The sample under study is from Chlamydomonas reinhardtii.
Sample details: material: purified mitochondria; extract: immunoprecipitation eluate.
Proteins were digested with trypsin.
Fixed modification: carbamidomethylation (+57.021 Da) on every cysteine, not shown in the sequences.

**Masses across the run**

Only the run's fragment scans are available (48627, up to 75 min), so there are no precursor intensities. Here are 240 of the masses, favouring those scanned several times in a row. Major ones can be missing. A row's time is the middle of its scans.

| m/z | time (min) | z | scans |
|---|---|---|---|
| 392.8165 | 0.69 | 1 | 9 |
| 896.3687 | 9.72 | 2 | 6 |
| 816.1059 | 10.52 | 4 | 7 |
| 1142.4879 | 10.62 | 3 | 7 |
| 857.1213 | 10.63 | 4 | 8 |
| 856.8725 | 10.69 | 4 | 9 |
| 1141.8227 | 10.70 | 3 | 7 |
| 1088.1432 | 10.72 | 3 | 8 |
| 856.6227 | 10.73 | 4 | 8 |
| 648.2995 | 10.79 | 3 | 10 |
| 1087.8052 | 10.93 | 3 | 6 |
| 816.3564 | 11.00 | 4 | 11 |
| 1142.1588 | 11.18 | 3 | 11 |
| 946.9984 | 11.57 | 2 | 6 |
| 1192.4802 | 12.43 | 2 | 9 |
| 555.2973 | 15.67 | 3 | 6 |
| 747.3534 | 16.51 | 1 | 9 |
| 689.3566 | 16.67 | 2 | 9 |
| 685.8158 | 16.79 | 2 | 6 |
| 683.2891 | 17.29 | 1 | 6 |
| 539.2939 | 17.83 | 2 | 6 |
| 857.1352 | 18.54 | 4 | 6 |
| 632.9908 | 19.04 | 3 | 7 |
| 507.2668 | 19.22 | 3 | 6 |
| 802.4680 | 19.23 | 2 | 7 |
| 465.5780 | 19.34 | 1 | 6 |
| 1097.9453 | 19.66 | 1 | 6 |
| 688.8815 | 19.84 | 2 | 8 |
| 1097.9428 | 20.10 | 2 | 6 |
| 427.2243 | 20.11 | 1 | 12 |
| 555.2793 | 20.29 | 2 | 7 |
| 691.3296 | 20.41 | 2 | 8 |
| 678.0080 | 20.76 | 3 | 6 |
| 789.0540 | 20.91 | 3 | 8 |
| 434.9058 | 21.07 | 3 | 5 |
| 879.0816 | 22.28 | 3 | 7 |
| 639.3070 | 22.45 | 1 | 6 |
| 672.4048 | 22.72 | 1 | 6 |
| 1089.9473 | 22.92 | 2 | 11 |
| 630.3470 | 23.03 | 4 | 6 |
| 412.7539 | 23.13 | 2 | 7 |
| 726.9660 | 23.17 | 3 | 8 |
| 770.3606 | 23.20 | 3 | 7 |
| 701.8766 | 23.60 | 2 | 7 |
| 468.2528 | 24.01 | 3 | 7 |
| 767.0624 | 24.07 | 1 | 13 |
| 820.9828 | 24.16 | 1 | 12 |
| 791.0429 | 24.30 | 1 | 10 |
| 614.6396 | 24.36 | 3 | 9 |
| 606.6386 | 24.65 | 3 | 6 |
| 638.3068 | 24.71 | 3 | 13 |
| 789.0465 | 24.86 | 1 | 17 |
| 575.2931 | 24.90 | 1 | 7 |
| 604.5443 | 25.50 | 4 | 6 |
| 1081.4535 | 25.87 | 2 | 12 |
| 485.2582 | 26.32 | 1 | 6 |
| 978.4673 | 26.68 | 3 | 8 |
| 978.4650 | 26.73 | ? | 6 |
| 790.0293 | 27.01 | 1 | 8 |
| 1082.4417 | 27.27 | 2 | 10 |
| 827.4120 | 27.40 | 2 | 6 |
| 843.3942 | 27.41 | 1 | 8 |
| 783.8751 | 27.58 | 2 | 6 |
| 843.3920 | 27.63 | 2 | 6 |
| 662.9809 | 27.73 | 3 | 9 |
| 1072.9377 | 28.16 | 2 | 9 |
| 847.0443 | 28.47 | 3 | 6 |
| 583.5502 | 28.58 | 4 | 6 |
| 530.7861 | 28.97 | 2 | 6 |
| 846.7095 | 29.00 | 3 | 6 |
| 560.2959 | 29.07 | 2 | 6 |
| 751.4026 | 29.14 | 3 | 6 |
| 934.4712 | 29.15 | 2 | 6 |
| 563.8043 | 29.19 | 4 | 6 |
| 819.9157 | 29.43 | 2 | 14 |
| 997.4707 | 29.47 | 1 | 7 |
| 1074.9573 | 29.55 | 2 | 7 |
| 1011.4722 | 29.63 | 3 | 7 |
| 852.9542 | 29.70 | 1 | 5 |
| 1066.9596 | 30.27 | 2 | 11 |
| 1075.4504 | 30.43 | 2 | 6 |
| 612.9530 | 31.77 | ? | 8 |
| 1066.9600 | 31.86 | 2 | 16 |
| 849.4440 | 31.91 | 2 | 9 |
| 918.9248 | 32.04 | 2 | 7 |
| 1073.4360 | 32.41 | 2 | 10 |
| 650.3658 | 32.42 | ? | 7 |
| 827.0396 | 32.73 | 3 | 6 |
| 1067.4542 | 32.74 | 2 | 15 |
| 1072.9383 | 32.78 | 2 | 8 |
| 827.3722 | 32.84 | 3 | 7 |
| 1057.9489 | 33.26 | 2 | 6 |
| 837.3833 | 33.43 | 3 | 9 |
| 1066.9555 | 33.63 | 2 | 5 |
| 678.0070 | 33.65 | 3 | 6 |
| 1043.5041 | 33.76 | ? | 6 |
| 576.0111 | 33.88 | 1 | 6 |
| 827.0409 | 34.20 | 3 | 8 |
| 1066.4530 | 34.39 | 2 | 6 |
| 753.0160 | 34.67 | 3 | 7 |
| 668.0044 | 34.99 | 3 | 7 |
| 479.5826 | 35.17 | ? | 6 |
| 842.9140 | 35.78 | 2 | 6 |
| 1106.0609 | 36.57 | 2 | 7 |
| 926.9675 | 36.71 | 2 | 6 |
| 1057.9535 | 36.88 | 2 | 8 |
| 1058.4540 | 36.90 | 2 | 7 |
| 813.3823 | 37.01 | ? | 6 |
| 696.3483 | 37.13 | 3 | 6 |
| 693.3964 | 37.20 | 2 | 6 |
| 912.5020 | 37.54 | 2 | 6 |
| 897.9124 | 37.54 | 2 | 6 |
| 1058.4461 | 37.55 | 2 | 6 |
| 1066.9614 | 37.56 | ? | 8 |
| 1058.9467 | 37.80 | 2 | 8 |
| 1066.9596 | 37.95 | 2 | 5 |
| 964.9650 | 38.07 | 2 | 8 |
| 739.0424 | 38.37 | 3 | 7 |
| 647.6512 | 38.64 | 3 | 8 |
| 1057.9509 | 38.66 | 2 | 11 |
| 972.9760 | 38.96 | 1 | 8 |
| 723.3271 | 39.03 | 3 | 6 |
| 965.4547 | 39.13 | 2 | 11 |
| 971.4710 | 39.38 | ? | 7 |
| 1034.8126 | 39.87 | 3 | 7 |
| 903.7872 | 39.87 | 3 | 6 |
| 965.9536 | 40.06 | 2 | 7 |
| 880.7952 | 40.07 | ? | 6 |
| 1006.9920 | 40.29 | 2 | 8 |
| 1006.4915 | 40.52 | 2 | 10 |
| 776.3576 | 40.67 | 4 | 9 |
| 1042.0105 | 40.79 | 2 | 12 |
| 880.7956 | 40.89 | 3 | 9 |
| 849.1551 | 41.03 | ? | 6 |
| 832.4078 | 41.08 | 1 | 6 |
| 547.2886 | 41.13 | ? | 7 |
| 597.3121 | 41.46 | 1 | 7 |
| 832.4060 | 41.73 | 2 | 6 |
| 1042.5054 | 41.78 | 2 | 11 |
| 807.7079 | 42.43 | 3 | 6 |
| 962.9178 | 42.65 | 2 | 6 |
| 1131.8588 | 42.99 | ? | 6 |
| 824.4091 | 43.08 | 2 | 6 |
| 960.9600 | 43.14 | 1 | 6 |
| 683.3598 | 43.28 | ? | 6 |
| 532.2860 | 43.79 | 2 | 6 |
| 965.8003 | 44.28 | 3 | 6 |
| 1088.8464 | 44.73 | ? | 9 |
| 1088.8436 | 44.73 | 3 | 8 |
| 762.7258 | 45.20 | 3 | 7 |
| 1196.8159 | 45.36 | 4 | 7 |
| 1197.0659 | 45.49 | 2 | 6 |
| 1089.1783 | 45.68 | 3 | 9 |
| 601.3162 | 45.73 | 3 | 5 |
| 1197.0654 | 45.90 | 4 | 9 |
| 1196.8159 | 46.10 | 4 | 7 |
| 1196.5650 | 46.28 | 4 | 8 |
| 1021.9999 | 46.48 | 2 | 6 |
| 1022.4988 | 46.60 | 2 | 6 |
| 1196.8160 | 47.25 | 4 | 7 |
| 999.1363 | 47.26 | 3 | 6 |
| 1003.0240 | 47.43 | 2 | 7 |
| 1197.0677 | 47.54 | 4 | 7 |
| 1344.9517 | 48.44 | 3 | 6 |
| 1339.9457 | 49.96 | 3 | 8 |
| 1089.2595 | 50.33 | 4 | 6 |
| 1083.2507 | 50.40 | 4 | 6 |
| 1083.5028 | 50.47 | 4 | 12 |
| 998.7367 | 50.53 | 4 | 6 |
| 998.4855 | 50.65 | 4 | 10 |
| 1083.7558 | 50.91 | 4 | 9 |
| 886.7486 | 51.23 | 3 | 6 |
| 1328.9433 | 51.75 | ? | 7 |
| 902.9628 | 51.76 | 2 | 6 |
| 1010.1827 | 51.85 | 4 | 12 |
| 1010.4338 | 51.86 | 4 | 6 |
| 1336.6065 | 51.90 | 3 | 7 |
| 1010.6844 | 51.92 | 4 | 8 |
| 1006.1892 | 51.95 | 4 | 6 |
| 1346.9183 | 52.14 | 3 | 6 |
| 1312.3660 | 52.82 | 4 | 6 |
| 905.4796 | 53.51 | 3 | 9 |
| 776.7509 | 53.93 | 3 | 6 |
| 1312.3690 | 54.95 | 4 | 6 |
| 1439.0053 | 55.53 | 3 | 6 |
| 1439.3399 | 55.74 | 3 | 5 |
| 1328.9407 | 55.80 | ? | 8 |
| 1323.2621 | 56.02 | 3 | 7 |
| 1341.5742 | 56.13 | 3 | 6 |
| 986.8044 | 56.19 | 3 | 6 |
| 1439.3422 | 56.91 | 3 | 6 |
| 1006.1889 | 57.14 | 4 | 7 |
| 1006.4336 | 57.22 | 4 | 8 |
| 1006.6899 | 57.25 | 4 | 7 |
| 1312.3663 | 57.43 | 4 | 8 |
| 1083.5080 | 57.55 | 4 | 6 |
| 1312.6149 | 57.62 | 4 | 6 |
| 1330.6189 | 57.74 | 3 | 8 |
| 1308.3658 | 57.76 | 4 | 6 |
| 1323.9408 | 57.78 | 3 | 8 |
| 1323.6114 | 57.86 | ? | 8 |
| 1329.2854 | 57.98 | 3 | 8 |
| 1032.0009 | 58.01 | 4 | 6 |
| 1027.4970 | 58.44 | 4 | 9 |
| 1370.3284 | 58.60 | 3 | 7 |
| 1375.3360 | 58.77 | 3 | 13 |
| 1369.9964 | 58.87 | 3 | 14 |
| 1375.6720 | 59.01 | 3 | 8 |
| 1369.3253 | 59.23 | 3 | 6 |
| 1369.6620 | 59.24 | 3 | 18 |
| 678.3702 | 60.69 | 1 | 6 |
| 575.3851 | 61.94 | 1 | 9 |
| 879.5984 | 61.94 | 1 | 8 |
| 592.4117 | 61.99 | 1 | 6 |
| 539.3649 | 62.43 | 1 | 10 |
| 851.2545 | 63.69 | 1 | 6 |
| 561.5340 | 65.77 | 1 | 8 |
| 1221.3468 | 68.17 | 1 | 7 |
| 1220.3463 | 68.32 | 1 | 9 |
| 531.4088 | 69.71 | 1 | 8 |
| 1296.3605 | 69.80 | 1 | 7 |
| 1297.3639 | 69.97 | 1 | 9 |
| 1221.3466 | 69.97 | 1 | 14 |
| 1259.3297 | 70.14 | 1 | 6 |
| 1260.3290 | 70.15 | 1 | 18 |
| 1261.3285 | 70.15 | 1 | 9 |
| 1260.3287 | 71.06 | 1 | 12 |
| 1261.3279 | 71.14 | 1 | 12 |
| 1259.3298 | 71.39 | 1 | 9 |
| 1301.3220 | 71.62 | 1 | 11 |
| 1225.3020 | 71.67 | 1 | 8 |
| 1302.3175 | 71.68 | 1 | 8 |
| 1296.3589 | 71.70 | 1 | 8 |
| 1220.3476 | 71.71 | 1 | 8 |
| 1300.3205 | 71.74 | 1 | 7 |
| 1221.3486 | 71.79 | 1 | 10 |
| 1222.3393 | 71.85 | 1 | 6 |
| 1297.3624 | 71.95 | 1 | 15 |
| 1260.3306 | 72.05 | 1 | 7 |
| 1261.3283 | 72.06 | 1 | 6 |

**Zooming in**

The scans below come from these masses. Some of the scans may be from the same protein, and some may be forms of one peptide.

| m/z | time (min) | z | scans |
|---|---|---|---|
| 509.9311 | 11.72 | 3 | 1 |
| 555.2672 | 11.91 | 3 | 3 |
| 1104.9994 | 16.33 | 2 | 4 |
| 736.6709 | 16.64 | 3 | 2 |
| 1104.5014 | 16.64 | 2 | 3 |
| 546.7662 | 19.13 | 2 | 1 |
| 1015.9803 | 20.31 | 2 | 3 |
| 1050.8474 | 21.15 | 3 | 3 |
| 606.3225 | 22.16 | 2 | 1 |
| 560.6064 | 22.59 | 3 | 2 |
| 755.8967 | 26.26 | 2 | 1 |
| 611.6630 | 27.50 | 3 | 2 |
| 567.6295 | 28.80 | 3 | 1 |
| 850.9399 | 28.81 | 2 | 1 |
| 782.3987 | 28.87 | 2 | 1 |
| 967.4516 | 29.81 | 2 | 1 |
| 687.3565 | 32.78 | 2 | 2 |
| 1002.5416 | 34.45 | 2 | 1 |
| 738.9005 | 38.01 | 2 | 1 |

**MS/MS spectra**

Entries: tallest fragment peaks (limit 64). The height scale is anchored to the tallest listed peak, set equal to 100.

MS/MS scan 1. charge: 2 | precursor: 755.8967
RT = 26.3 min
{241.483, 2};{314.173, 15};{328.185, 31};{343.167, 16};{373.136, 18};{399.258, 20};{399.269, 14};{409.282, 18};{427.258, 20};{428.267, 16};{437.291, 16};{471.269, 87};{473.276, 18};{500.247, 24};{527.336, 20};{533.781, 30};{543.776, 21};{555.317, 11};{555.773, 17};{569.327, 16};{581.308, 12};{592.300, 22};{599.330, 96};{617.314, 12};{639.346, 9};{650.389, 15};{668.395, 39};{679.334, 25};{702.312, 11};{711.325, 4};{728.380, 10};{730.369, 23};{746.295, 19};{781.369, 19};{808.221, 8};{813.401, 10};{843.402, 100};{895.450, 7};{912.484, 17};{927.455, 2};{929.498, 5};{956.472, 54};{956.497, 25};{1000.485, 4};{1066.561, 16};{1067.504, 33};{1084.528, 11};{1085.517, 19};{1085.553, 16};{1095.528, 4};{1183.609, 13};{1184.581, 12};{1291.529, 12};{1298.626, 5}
Top candidate: LVDVQLDEQPQAR
Estimated probability: 99%
From: type II protein arginine methyltransferase (CHLRE_02g096400v5, A0A2K3E1Z0)
Fragment matches: [(314.173, "internal VDV"), (328.185, "b3+"), (373.136, "internal DEQ"), (399.258, "a4+"), (427.258, "b4+"), (471.269, "y4+"), (555.317, "b5+"), (592.300, "y10++"), (599.330, "y5+"), (650.389, "b6-H2O+"), (668.395, "b6+"), (728.380, "y6+"), (843.402, "y7+"), (895.450, "b8-NH3+"), (912.484, "b8+"), (956.472, "y8+"), (1067.504, "y9-NH3+"), (1084.528, "y9+"), (1183.609, "y10+"), (1298.626, "y11+")]

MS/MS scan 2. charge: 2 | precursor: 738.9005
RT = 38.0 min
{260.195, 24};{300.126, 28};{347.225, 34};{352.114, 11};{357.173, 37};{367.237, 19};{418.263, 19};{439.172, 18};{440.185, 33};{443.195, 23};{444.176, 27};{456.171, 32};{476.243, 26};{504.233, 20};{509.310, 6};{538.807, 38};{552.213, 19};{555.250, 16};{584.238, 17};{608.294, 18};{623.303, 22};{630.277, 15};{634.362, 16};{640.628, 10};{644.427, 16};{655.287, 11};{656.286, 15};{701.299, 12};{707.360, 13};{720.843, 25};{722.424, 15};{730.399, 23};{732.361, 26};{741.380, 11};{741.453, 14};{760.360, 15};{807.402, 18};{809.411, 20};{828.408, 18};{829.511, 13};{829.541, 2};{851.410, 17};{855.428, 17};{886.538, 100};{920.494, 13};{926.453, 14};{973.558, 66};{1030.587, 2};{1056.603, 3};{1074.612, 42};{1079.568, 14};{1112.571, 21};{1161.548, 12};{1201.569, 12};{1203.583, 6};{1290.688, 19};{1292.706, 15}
Top candidate: SVSETSGANLLASLK
Estimated probability: 99%
From: Uncharacterized protein (CHLRE_02g079800v5, A0A2K3E0I6)
Fragment matches: [(260.195, "y2+"), (347.225, "y3+"), (418.263, "y4+"), (504.233, "b5+"), (630.277, "b7-H2O+"), (644.427, "y6+"), (701.299, "b8-H2O+"), (730.399, "precursor-NH3++"), (741.453, "y7-NH3+"), (829.511, "y8+"), (886.538, "y9+"), (973.558, "y10+"), (1056.603, "y11-H2O+"), (1074.612, "y11+"), (1112.571, "b12-H2O+"), (1290.688, "y13+")]

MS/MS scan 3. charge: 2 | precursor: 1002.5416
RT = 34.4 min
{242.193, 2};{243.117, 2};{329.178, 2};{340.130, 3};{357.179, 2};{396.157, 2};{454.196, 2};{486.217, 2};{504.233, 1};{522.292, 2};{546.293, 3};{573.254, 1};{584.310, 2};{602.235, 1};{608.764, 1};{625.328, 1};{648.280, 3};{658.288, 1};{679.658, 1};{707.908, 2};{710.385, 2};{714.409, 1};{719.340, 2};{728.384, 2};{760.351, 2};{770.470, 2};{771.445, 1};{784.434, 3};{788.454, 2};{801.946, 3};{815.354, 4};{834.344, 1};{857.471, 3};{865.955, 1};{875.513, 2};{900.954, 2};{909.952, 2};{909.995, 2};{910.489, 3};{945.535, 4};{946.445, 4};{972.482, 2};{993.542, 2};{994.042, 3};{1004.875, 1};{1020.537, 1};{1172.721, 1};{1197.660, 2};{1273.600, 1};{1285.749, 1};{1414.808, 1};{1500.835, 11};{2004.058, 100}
Compared with scan 2, the neutral mass is about 527.28 Da heavier. Recurring here: scan 2's b5+. Shifted by that mass: scan 2's y4+ to 945.535 (y9+ here), y10+ to 1500.835 (y15+ here).
Top candidate: SVSETSGANLLASLKAEQAK
Estimated probability: 90%
From: Uncharacterized protein (CHLRE_02g079800v5, A0A2K3E0I6)
Fragment matches: [(329.178, "y3-NH3+"), (486.217, "b5-H2O+"), (504.233, "b5+"), (546.293, "y5+"), (573.254, "b6-H2O+"), (648.280, "b7+"), (815.354, "b9-H2O+"), (857.471, "y8-NH3+"), (865.955, "y17++"), (900.954, "y18-NH3++"), (945.535, "y9+"), (946.445, "b10+"), (993.542, "precursor-H2O++"), (994.042, "precursor-H2O++ isotope"), (1285.749, "y12+"), (1500.835, "y15+"), (2004.058, "precursor+")]

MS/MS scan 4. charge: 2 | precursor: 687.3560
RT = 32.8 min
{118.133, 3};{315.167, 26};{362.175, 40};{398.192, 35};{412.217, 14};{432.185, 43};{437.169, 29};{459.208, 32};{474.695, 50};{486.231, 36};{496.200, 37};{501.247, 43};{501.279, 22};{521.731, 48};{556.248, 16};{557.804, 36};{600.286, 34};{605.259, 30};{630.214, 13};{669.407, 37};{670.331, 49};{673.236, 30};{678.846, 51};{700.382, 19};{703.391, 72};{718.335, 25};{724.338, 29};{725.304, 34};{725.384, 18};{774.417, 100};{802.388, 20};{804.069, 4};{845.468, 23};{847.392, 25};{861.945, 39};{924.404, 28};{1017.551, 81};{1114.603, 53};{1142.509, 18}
Top candidate: GMAPATAAPFNGLR
Estimated probability: 90%
From: Uncharacterized protein (CHLRE_02g079800v5, A0A2K3E0I6)
Fragment matches: [(315.167, "internal ATAA"), (412.217, "internal PATAA"), (557.804, "y11++"), (600.286, "b7+"), (678.846, "precursor-NH3++"), (703.391, "y6+"), (774.417, "y7+"), (845.468, "y8+"), (1017.551, "y10+"), (1114.603, "y11+")]

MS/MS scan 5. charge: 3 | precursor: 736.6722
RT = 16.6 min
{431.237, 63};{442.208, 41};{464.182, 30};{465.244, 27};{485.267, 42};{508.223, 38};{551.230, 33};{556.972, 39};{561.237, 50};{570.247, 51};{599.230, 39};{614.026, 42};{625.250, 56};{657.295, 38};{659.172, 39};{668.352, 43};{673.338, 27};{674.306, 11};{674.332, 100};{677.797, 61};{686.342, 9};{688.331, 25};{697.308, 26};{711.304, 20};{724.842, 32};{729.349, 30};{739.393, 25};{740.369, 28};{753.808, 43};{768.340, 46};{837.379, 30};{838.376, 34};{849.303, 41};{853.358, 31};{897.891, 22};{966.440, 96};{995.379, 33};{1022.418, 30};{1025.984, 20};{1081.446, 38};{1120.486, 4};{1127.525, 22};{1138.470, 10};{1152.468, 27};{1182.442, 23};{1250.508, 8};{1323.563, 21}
Top candidate: SALAAANSAQGQGDEYDQAANR
Estimated probability: 90%
From: ATP synthase F1 complex delta/epsilon subunit N-terminal domain-containing protein (CHLRE_11g467707v5, A8J9X1)
Fragment matches: [(431.237, "y4+"), (485.267, "b6+"), (561.237, "y10-NH3++"), (625.250, "y11-NH3++"), (657.295, "y6-NH3+"), (674.332, "y6+"), (686.342, "b8+"), (740.369, "b9-NH3+"), (837.379, "y7+"), (853.358, "y16-H2O++"), (897.891, "y17++"), (966.440, "y8+"), (1081.446, "y9+"), (1120.486, "y10-H2O+"), (1127.525, "b13+"), (1138.470, "y10+"), (1323.563, "y12+")]

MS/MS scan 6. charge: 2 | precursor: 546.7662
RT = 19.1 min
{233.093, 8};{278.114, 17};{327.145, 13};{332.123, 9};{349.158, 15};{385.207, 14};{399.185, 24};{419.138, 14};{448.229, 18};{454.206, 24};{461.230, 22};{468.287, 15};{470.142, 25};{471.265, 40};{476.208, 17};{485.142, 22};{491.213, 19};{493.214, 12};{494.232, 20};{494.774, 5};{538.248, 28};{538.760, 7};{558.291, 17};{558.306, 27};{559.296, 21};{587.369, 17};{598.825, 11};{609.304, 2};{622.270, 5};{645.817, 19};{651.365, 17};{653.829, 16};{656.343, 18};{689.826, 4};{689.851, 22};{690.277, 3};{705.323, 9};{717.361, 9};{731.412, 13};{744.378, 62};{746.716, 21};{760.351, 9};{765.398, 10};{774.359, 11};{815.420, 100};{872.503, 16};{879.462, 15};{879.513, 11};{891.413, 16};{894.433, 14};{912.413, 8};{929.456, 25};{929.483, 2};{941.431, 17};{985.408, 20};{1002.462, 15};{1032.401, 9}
Top candidate: YNAWSPAQR
Estimated probability: 99%
From: NADH-ubiquinone oxidoreductase chain 3 (CHLRE_08g378900v5, Q6V502)
Fragment matches: [(278.114, "b2+"), (332.123, "b3-NH3+"), (471.265, "y4+"), (538.248, "precursor-NH3++"), (558.306, "y5+"), (622.270, "b5+"), (744.378, "y6+"), (815.420, "y7+"), (929.456, "y8+")]

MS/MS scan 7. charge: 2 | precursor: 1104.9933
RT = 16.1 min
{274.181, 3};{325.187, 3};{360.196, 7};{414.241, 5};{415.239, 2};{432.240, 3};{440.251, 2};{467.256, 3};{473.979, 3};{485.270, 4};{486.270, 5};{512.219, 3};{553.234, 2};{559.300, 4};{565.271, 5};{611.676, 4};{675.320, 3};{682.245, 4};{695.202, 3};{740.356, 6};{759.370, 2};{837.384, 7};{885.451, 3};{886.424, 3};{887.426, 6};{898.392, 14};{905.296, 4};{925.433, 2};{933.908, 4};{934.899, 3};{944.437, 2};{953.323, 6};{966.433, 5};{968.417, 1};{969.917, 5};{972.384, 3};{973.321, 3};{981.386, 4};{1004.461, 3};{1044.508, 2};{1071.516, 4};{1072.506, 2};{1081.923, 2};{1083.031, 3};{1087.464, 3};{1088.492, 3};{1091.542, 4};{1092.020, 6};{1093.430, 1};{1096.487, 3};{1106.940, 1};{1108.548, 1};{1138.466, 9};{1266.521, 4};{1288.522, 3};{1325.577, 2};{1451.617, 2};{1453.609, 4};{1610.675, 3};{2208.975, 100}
Against scan 5, the neutral mass is about 0.98 Da heavier. Recurring here: that scan's b6+, y7+, y8+ and y10+. Shifted by that mass, divided by the ion's charge: that scan's y17++ to 898.392.
Top candidate: SALAAAN[Deamidated]SAQGQGDEYDQAANR
Estimated probability: 70%
Other candidates: SALAAANSAQ[Deamidated]GQGDEYDQAANR [5%]
From: ATP synthase F1 complex delta/epsilon subunit N-terminal domain-containing protein (CHLRE_11g467707v5, A8J9X1), if the peptide is right
Fragment matches (best match): [(325.187, "b4-H2O+"), (360.196, "y3+"), (414.241, "b5+"), (467.256, "b6-H2O+"), (485.270, "b6+"), (559.300, "y5+"), (740.356, "b9-H2O+"), (837.384, "y7+"), (886.424, "b10+"), (898.392, "y17++"), (925.433, "b11-H2O+"), (933.908, "y18++"), (966.433, "y8+"), (1071.516, "b12+"), (1096.487, "precursor-NH3++"), (1138.466, "y10+"), (1266.521, "y11+"), (1451.617, "y13+"), (2208.975, "precursor+")]

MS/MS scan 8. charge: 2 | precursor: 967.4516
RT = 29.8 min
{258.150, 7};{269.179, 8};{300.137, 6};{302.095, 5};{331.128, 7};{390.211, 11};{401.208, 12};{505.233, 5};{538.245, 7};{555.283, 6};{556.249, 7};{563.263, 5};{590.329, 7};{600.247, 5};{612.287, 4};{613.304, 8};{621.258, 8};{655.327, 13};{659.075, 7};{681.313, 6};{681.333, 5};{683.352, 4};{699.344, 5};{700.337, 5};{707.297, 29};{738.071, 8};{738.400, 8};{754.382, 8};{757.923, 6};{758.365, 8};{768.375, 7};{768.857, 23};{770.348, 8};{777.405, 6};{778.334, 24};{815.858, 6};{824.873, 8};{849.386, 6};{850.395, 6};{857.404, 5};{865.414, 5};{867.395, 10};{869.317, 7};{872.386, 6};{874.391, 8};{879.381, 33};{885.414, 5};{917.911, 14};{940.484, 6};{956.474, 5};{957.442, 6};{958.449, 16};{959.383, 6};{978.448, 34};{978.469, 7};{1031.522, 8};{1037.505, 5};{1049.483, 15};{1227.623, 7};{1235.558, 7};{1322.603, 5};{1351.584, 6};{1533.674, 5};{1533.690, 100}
Top candidate: VSVDPGGSWAVTASDDGSAR
Estimated probability: 99%
From: Uncharacterized protein (CHLRE_16g678808v5, A0A2K3CU23)
Fragment matches: [(331.128, "internal DGSA"), (390.211, "y4+"), (401.208, "b4+"), (505.233, "y5+"), (555.283, "b6+"), (556.249, "internal PGGSWA"), (612.287, "b7+"), (681.313, "b8-H2O+"), (699.344, "b8+"), (707.297, "y7+"), (778.334, "y8+"), (815.858, "y17-H2O++"), (824.873, "y17++"), (867.395, "b9-H2O+"), (874.391, "y18++"), (879.381, "y9+"), (885.414, "b9+"), (917.911, "y19++"), (958.449, "precursor-H2O++"), (978.448, "y10+"), (1037.505, "b11-H2O+"), (1049.483, "y11+"), (1227.623, "b13+"), (1235.558, "y12+"), (1322.603, "y13+"), (1533.690, "y16+")]

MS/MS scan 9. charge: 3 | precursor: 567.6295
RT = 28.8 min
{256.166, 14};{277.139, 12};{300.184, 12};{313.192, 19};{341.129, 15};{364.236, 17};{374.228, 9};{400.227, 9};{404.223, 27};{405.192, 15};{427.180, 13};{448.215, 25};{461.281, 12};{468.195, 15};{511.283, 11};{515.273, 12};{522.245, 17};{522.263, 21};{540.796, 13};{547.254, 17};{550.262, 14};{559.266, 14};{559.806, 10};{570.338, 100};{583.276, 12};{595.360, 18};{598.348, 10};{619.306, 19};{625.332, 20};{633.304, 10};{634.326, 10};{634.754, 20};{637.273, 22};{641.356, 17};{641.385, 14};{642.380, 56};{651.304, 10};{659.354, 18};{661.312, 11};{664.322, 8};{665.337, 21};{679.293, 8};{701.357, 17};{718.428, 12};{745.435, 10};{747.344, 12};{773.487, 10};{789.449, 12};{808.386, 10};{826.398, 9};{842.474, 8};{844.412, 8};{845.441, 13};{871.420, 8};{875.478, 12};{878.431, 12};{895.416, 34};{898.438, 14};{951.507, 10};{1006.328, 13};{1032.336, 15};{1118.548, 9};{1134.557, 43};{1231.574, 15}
Top candidate: SPAQQAATASFAGLPRQ
Estimated probability: 90%
From: Uncharacterized protein (CHLRE_08g375050v5, A8IZF3)
Fragment matches: [(400.227, "y3+"), (515.273, "y10-H2O++"), (559.806, "y11++"), (570.338, "y5+"), (583.276, "b6+"), (641.385, "y6+"), (659.354, "y13++"), (808.386, "b9-H2O+"), (826.398, "b9+"), (875.478, "y8+"), (895.416, "b10-H2O+")]

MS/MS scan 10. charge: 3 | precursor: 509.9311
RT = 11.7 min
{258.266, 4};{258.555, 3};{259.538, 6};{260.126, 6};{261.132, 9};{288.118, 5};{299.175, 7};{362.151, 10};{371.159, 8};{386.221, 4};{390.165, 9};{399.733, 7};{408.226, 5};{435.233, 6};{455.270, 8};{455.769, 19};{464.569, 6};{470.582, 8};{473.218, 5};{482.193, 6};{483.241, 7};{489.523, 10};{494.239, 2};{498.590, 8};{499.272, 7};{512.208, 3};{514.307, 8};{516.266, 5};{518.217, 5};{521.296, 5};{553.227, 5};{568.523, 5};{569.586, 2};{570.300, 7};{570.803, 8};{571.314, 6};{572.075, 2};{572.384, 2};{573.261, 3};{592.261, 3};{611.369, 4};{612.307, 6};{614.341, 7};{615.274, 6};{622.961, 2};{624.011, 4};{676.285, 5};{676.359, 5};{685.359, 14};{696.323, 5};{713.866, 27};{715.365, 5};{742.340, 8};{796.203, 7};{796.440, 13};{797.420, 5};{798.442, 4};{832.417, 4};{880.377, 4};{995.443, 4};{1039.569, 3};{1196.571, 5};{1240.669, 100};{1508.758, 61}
Top candidate: TGETTELGQPKPGGR
Estimated probability: 99%
From: WW domain-containing protein (CHLRE_13g569750v5, A8HS98)
Fragment matches: [(260.126, "a3+"), (288.118, "b3+"), (299.175, "internal LGQ"), (371.159, "b4-H2O+"), (386.221, "y4+"), (455.270, "y9++"), (514.307, "y5+"), (611.369, "y6+"), (676.359, "y13-H2O++"), (685.359, "y13++"), (713.866, "y14++"), (796.440, "y8+"), (1240.669, "y12+")]

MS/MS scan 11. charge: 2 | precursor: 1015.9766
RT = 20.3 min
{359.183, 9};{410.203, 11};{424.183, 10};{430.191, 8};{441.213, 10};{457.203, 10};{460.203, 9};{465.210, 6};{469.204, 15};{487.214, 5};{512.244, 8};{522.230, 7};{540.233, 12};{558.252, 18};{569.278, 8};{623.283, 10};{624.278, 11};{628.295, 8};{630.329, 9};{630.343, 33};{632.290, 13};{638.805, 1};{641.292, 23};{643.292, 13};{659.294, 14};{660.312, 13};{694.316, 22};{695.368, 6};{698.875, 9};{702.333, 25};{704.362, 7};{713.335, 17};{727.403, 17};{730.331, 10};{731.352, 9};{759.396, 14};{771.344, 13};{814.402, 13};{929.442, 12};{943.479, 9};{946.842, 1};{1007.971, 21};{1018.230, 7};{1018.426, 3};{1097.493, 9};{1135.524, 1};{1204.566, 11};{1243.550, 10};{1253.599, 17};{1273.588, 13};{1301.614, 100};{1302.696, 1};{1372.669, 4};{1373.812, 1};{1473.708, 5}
Top candidate: SAAGAEATAPSSSGQQPWATR
Estimated probability: 90%
From: Uncharacterized protein (CHLRE_08g375050v5, A8IZF3)
Fragment matches: [(469.204, "b6-H2O+"), (487.214, "b6+"), (540.233, "b7-H2O+"), (558.252, "b7+"), (630.329, "y5+"), (641.292, "b8-H2O+"), (659.294, "b8+"), (730.331, "b9+"), (943.479, "y8+"), (1204.566, "y11+"), (1273.588, "b15+"), (1301.614, "y12+"), (1372.669, "y13+"), (1473.708, "y14+")]

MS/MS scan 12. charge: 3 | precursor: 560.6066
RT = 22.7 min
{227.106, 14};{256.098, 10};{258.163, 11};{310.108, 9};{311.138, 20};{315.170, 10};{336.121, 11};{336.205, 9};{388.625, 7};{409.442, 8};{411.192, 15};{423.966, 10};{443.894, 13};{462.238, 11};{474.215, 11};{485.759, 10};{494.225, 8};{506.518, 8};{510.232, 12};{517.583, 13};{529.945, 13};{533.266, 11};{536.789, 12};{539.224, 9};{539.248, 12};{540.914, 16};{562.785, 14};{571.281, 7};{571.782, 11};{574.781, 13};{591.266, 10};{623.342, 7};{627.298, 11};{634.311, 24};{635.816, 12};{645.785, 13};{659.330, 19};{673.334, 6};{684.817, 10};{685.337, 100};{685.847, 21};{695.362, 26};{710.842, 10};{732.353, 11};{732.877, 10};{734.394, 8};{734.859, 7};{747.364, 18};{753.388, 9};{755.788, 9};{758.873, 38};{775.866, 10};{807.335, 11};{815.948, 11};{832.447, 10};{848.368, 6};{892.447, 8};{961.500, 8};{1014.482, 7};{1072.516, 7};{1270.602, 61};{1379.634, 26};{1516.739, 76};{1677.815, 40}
Top candidate: YFVEGDHVVTAEASR
Estimated probability: 99%
From: NADH-ubiquinone oxidoreductase chain 3 (CHLRE_08g378900v5, Q6V502)
Fragment matches: [(311.138, "b2+"), (336.205, "internal HVV"), (462.238, "y4+"), (474.215, "b8++"), (533.266, "y5+"), (539.248, "b4+"), (571.281, "y11++"), (627.298, "y12-NH3++"), (634.311, "y6+"), (685.337, "y13++"), (758.873, "y14++"), (832.447, "y8+"), (848.368, "b7+"), (1270.602, "y12+"), (1516.739, "y14+")]

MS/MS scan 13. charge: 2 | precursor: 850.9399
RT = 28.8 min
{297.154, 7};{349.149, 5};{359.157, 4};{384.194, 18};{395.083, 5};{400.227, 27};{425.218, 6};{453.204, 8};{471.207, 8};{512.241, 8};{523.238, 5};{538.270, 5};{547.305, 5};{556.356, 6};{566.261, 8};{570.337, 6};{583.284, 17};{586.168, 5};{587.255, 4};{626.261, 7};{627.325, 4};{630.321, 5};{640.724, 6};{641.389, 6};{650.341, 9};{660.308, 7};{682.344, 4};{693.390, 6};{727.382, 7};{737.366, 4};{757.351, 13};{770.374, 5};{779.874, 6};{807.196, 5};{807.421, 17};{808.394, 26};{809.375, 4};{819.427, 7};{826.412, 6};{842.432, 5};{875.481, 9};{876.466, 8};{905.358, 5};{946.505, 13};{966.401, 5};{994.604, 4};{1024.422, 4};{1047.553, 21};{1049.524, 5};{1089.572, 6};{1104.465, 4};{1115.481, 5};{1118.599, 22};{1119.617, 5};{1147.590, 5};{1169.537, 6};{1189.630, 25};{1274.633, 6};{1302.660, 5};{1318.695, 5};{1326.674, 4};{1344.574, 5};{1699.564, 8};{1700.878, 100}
The same neutral mass as scan 9, in a different charge state and at about the same time. Recurring here: scan 9's b6+, b9+, y3+, y5+ and y8+.
Top candidate: SPAQQAATASFAGLPRQ
Estimated probability: 99%
From: Uncharacterized protein (CHLRE_08g375050v5, A8IZF3)
Fragment matches: [(297.154, "internal PAQ"), (384.194, "b4+"), (400.227, "y3+"), (512.241, "b5+"), (566.261, "b6-NH3+"), (570.337, "y5+"), (583.284, "b6+"), (650.341, "y13-H2O++"), (737.366, "b8-H2O+"), (807.421, "y16++"), (808.394, "b9-H2O+"), (809.375, "b9-NH3+"), (826.412, "b9+"), (842.432, "precursor-NH3++"), (875.481, "y8+"), (946.505, "y9+"), (1047.553, "y10+"), (1118.599, "y11+"), (1189.630, "y12+"), (1700.878, "precursor+")]

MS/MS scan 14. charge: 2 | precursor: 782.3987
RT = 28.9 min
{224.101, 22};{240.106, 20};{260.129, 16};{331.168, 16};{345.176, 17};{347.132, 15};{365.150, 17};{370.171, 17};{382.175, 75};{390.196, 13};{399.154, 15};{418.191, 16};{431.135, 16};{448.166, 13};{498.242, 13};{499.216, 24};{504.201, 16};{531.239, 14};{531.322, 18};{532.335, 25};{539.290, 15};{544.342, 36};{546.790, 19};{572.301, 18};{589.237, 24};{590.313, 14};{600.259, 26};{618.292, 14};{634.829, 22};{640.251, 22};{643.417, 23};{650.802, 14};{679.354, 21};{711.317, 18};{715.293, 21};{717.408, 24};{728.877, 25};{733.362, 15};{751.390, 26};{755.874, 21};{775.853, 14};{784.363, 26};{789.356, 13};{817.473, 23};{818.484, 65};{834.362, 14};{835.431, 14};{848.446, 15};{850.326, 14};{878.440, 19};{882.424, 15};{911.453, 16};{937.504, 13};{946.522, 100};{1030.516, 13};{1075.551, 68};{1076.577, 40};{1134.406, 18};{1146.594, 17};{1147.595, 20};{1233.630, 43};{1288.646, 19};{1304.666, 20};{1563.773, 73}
Top candidate: TSAASAEESSVANLVK
Estimated probability: 99%
From: Uncharacterized protein (CHLRE_02g079800v5, A0A2K3E0I6)
Fragment matches: [(260.129, "b3+"), (345.176, "internal SSVA"), (390.196, "a5+"), (418.191, "b5+"), (544.342, "y5+"), (600.259, "b7-H2O+"), (643.417, "y6+"), (679.354, "y14-H2O++"), (817.473, "y8+"), (834.362, "b9+"), (946.522, "y9+"), (1075.551, "y10+"), (1146.594, "y11+"), (1147.595, "y11+ isotope"), (1233.630, "y12+"), (1304.666, "y13+"), (1563.773, "precursor+")]

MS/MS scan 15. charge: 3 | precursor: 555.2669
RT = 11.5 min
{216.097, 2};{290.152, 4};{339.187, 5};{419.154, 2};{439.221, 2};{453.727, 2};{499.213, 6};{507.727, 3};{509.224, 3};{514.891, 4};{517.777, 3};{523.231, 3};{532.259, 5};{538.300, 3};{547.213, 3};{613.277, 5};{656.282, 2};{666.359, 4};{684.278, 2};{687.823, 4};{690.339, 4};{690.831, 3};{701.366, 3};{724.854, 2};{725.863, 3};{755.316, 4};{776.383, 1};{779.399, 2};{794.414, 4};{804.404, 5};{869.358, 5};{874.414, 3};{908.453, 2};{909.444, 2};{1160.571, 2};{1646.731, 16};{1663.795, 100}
Top candidate: SQAPMDKPHAPVDDR
Estimated probability: 90%
From: F-ATPase protein 6 (ATP6, Q8H2C1)
Fragment matches: [(216.097, "b2+"), (453.727, "y8++"), (517.777, "y9++"), (532.259, "b10++"), (687.823, "b13++"), (724.854, "y13++"), (1160.571, "b11+"), (1663.795, "precursor+")]
Likely also present: IHSDCAANQQVTYR, 3+, precursor 554.93. Ions: y4+ 538.300, y5+ 666.359, b6+ 684.278, b7+ 755.316, y6+ 794.414, b8+ 869.358

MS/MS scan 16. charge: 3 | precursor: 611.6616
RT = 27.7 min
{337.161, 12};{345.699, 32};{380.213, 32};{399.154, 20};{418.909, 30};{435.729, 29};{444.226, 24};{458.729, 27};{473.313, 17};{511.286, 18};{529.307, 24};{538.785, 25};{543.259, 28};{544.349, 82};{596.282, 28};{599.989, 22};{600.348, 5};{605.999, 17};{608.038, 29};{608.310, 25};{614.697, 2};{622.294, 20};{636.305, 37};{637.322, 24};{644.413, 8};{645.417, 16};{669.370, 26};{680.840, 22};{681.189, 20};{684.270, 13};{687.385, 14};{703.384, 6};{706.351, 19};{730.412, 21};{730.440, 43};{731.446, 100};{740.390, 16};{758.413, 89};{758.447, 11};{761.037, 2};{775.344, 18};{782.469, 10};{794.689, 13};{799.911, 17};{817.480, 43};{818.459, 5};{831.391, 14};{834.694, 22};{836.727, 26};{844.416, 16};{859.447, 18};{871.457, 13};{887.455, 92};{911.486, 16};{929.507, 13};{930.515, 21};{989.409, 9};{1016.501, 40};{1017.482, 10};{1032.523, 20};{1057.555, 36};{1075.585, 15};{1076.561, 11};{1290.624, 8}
Against scan 14, this peptide measures about 269.18 Da heavier. Shared peaks include that scan's y5+ and y8+. Moved by the same mass: scan 14's b3+ to 529.307 (b5+ here), b5+ to 687.385 (b7+ here).
Top candidate: LRTSAASAEESSVANLVK
Estimated probability: 99%
From: Uncharacterized protein (CHLRE_02g079800v5, A0A2K3E0I6)
Fragment matches: [(444.226, "b9++"), (473.313, "y4+"), (529.307, "b5+"), (543.259, "b11-H2O++"), (544.349, "y5+"), (600.348, "b6+"), (608.310, "y12-H2O++"), (636.305, "b13-H2O++"), (669.370, "b7-H2O+"), (680.840, "b14++"), (687.385, "b7+"), (730.440, "y7+"), (758.413, "b8+"), (817.480, "y8+"), (887.455, "b9+"), (929.507, "y9-NH3+"), (1016.501, "b10+"), (1057.555, "y10-H2O+")]

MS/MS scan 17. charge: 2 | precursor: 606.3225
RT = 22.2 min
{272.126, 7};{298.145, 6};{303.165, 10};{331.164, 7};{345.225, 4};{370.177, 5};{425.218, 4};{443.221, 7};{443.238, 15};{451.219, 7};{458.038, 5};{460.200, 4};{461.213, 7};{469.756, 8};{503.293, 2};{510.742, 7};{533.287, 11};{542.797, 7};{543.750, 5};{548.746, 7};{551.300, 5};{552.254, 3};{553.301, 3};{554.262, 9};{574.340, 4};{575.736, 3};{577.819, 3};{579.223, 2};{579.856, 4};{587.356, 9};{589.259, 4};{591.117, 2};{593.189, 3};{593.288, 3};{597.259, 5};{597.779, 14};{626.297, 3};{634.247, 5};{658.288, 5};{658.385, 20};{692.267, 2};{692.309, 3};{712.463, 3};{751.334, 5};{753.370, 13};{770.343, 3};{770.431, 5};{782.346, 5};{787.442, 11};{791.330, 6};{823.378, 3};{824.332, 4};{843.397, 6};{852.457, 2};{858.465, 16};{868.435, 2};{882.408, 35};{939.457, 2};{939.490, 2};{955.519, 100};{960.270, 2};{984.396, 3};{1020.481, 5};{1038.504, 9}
Top candidate: AGQPAEALEVAR
Estimated probability: 99%
From: Uncharacterized protein (CHLRE_16g678808v5, A0A2K3CU23)
Fragment matches: [(272.126, "internal AEA"), (345.225, "y3+"), (425.218, "b5+"), (469.756, "y9-NH3++"), (533.287, "y10-H2O++"), (554.262, "b6+"), (587.356, "y5+"), (658.385, "y6+"), (787.442, "y7+"), (858.465, "y8+"), (955.519, "y9+"), (1020.481, "b11-NH3+")]
Likely also present: SSGVEFYGPNR, 2+, precursor 606.78. Ions: b4+ 331.164, y4+ 443.238, y6+ 753.370, b7+ 770.343, y9+ 1038.504

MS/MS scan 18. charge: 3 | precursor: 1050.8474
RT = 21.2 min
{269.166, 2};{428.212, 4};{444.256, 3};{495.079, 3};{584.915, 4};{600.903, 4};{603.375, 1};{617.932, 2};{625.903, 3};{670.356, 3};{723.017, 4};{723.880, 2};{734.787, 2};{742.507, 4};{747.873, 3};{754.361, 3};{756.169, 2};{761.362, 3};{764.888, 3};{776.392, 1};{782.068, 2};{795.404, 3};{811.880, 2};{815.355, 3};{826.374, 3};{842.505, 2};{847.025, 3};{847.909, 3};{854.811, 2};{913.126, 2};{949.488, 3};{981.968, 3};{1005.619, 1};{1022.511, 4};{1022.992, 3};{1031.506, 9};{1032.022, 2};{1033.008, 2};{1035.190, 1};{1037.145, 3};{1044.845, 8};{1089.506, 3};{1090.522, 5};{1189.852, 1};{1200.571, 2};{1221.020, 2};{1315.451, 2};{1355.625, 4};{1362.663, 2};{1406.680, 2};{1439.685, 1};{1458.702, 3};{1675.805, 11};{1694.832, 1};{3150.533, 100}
Top candidate: TPAASPDADGDKQPVATAPATVPESASSSPATR
Estimated probability: 90%
From: WW domain-containing protein (CHLRE_13g569750v5, A8HS98)
Fragment matches: [(428.212, "b5+"), (444.256, "y4+"), (761.362, "b16++"), (764.888, "y16++"), (776.392, "y8+"), (811.880, "b17++"), (826.374, "b9+"), (981.968, "b21++"), (1022.511, "b22-H2O++"), (1022.992, "b22-NH3++"), (1031.506, "b22++"), (1044.845, "precursor-H2O+++"), (1089.506, "y11+"), (1439.685, "y15-H2O+"), (1675.805, "b18-H2O+"), (3150.533, "precursor+")]

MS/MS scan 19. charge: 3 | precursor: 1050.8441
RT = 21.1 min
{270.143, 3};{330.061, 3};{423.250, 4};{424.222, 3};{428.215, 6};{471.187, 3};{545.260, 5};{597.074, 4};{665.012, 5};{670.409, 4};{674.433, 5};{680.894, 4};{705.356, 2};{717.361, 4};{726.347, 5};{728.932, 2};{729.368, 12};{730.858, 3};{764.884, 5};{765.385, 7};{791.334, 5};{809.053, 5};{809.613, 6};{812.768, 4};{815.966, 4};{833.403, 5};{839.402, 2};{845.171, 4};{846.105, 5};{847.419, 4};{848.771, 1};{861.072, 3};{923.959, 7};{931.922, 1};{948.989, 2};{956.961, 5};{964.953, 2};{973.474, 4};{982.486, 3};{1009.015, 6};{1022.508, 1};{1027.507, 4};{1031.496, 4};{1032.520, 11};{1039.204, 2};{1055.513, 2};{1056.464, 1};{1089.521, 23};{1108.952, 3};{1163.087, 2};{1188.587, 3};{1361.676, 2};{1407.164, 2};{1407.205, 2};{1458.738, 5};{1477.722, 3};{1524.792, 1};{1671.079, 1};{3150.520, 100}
Same precursor as scan 18 and at about the same time. The peaks in common include that scan's b5+, b22++, y11+ and y16++.
Top candidate: TPAASPDADGDKQPVATAPATVPESASSSPATR
Estimated probability: 90%
From: WW domain-containing protein (CHLRE_13g569750v5, A8HS98)
Fragment matches: [(270.143, "b3+"), (424.222, "internal PAASP"), (428.215, "b5+"), (545.260, "y11++"), (705.356, "y7+"), (729.368, "y15++"), (764.884, "y16++"), (765.385, "y16++ isotope"), (847.419, "b18++"), (948.989, "y20++"), (973.474, "b21-NH3++"), (1022.508, "b22-H2O++"), (1031.496, "b22++"), (1089.521, "y11+"), (1163.087, "y24++"), (1188.587, "y12+"), (3150.520, "precursor+")]

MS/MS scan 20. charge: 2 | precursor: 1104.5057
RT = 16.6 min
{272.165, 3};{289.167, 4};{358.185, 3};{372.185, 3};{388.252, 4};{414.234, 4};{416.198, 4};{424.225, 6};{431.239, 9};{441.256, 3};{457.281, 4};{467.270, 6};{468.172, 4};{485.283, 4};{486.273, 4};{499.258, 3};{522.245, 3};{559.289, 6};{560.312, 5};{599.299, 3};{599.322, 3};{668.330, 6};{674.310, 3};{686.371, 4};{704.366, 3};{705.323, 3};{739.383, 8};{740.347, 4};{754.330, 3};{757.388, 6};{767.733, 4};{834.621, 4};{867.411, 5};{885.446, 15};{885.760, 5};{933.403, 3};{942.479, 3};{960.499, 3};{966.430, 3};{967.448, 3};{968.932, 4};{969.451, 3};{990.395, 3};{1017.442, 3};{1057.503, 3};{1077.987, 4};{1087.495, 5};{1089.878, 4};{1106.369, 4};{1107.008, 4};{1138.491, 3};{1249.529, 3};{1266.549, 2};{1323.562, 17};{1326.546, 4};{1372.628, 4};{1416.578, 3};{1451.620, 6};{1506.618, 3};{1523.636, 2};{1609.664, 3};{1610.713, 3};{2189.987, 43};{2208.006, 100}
The same neutral mass as scan 5, at another charge and at about the same time. Recurring here: that scan's y4+, y8+, y10+ and y12+.
Top candidate: SALAAANSAQGQGDEYDQAANR
Estimated probability: 99%
From: ATP synthase F1 complex delta/epsilon subunit N-terminal domain-containing protein (CHLRE_11g467707v5, A8J9X1)
Fragment matches: [(272.165, "b3+"), (289.167, "y2+"), (414.234, "b5+"), (431.239, "y4+"), (467.270, "b6-H2O+"), (559.289, "y5+"), (599.322, "b7+"), (668.330, "b8-H2O+"), (674.310, "y6+"), (739.383, "b9-H2O+"), (740.347, "b9-NH3+"), (757.388, "b9+"), (885.446, "b10+"), (933.403, "y18++"), (942.479, "b11+"), (966.430, "y8+"), (968.932, "y19++"), (1138.491, "y10+"), (1249.529, "y11-NH3+"), (1266.549, "y11+"), (1323.562, "y12+"), (1451.620, "y13+"), (1609.664, "y15+"), (2208.006, "precursor+")]

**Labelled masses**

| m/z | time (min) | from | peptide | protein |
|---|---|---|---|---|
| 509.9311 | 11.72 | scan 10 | TGETTELGQPKPGGR | WW domain-containing protein (A8HS98) |
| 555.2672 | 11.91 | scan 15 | SQAPMDKPHAPVDDR | ATP6 |
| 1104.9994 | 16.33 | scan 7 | SALAAAN[Deamidated]SAQGQGDEYDQAANR (uncertain) | ATP synthase F1 complex delta/epsilon subunit N-terminal domain-containing protein (A8J9X1), if the peptide is right |
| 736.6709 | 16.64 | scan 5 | SALAAANSAQGQGDEYDQAANR | ATP synthase F1 complex delta/epsilon subunit N-terminal domain-containing protein (A8J9X1) |
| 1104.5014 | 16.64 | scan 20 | SALAAANSAQGQGDEYDQAANR | ATP synthase F1 complex delta/epsilon subunit N-terminal domain-containing protein (A8J9X1) |
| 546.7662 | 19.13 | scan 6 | YNAWSPAQR | NADH-ubiquinone oxidoreductase chain 3 (Q6V502) |
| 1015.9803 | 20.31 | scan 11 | SAAGAEATAPSSSGQQPWATR | Uncharacterized protein (A8IZF3) |
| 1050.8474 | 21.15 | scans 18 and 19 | TPAASPDADGDKQPVATAPATVPESASSSPATR | WW domain-containing protein (A8HS98) |
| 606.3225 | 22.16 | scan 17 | AGQPAEALEVAR | Uncharacterized protein (A0A2K3CU23) |
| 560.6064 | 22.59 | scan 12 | YFVEGDHVVTAEASR | NADH-ubiquinone oxidoreductase chain 3 (Q6V502) |
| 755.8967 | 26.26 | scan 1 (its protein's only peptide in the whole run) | LVDVQLDEQPQAR | type II protein arginine methyltransferase (A0A2K3E1Z0) (rests on one peptide) |
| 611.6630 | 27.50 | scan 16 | LRTSAASAEESSVANLVK | Uncharacterized protein (A0A2K3E0I6) |
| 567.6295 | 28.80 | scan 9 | SPAQQAATASFAGLPRQ | Uncharacterized protein (A8IZF3) |
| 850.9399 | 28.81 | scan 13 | SPAQQAATASFAGLPRQ | Uncharacterized protein (A8IZF3) |
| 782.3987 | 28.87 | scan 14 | TSAASAEESSVANLVK | Uncharacterized protein (A0A2K3E0I6) |
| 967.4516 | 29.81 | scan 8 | VSVDPGGSWAVTASDDGSAR | Uncharacterized protein (A0A2K3CU23) |
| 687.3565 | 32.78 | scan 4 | GMAPATAAPFNGLR | Uncharacterized protein (A0A2K3E0I6) |
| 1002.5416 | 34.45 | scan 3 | SVSETSGANLLASLKAEQAK | Uncharacterized protein (A0A2K3E0I6) |
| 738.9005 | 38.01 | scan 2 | SVSETSGANLLASLK | Uncharacterized protein (A0A2K3E0I6) |

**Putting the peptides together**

- Scans 2, 3, 4, 14 and 16: 5 peptides of Uncharacterized protein (CHLRE_02g079800v5, A0A2K3E0I6). These scans cover residues 19-56 and 130-143 of its 150 residues.
- Scans 6 and 12: 2 peptides of NADH-ubiquinone oxidoreductase chain 3 (CHLRE_08g378900v5, Q6V502). These scans cover residues 132-155 of its 279 residues.
- Scans 8 and 17: 2 peptides of Uncharacterized protein (CHLRE_16g678808v5, A0A2K3CU23). These scans cover residues 263-274 and 725-744 of its 1380 residues.
- Scans 9, 11 and 13: 2 peptides of Uncharacterized protein (CHLRE_08g375050v5, A8IZF3). These scans cover residues 58-78 and 271-287 of its 287 residues.
- Scans 10, 18 and 19: 2 peptides of WW domain-containing protein (CHLRE_13g569750v5, A8HS98). These scans cover residues 64-96 and 119-133 of its 210 residues.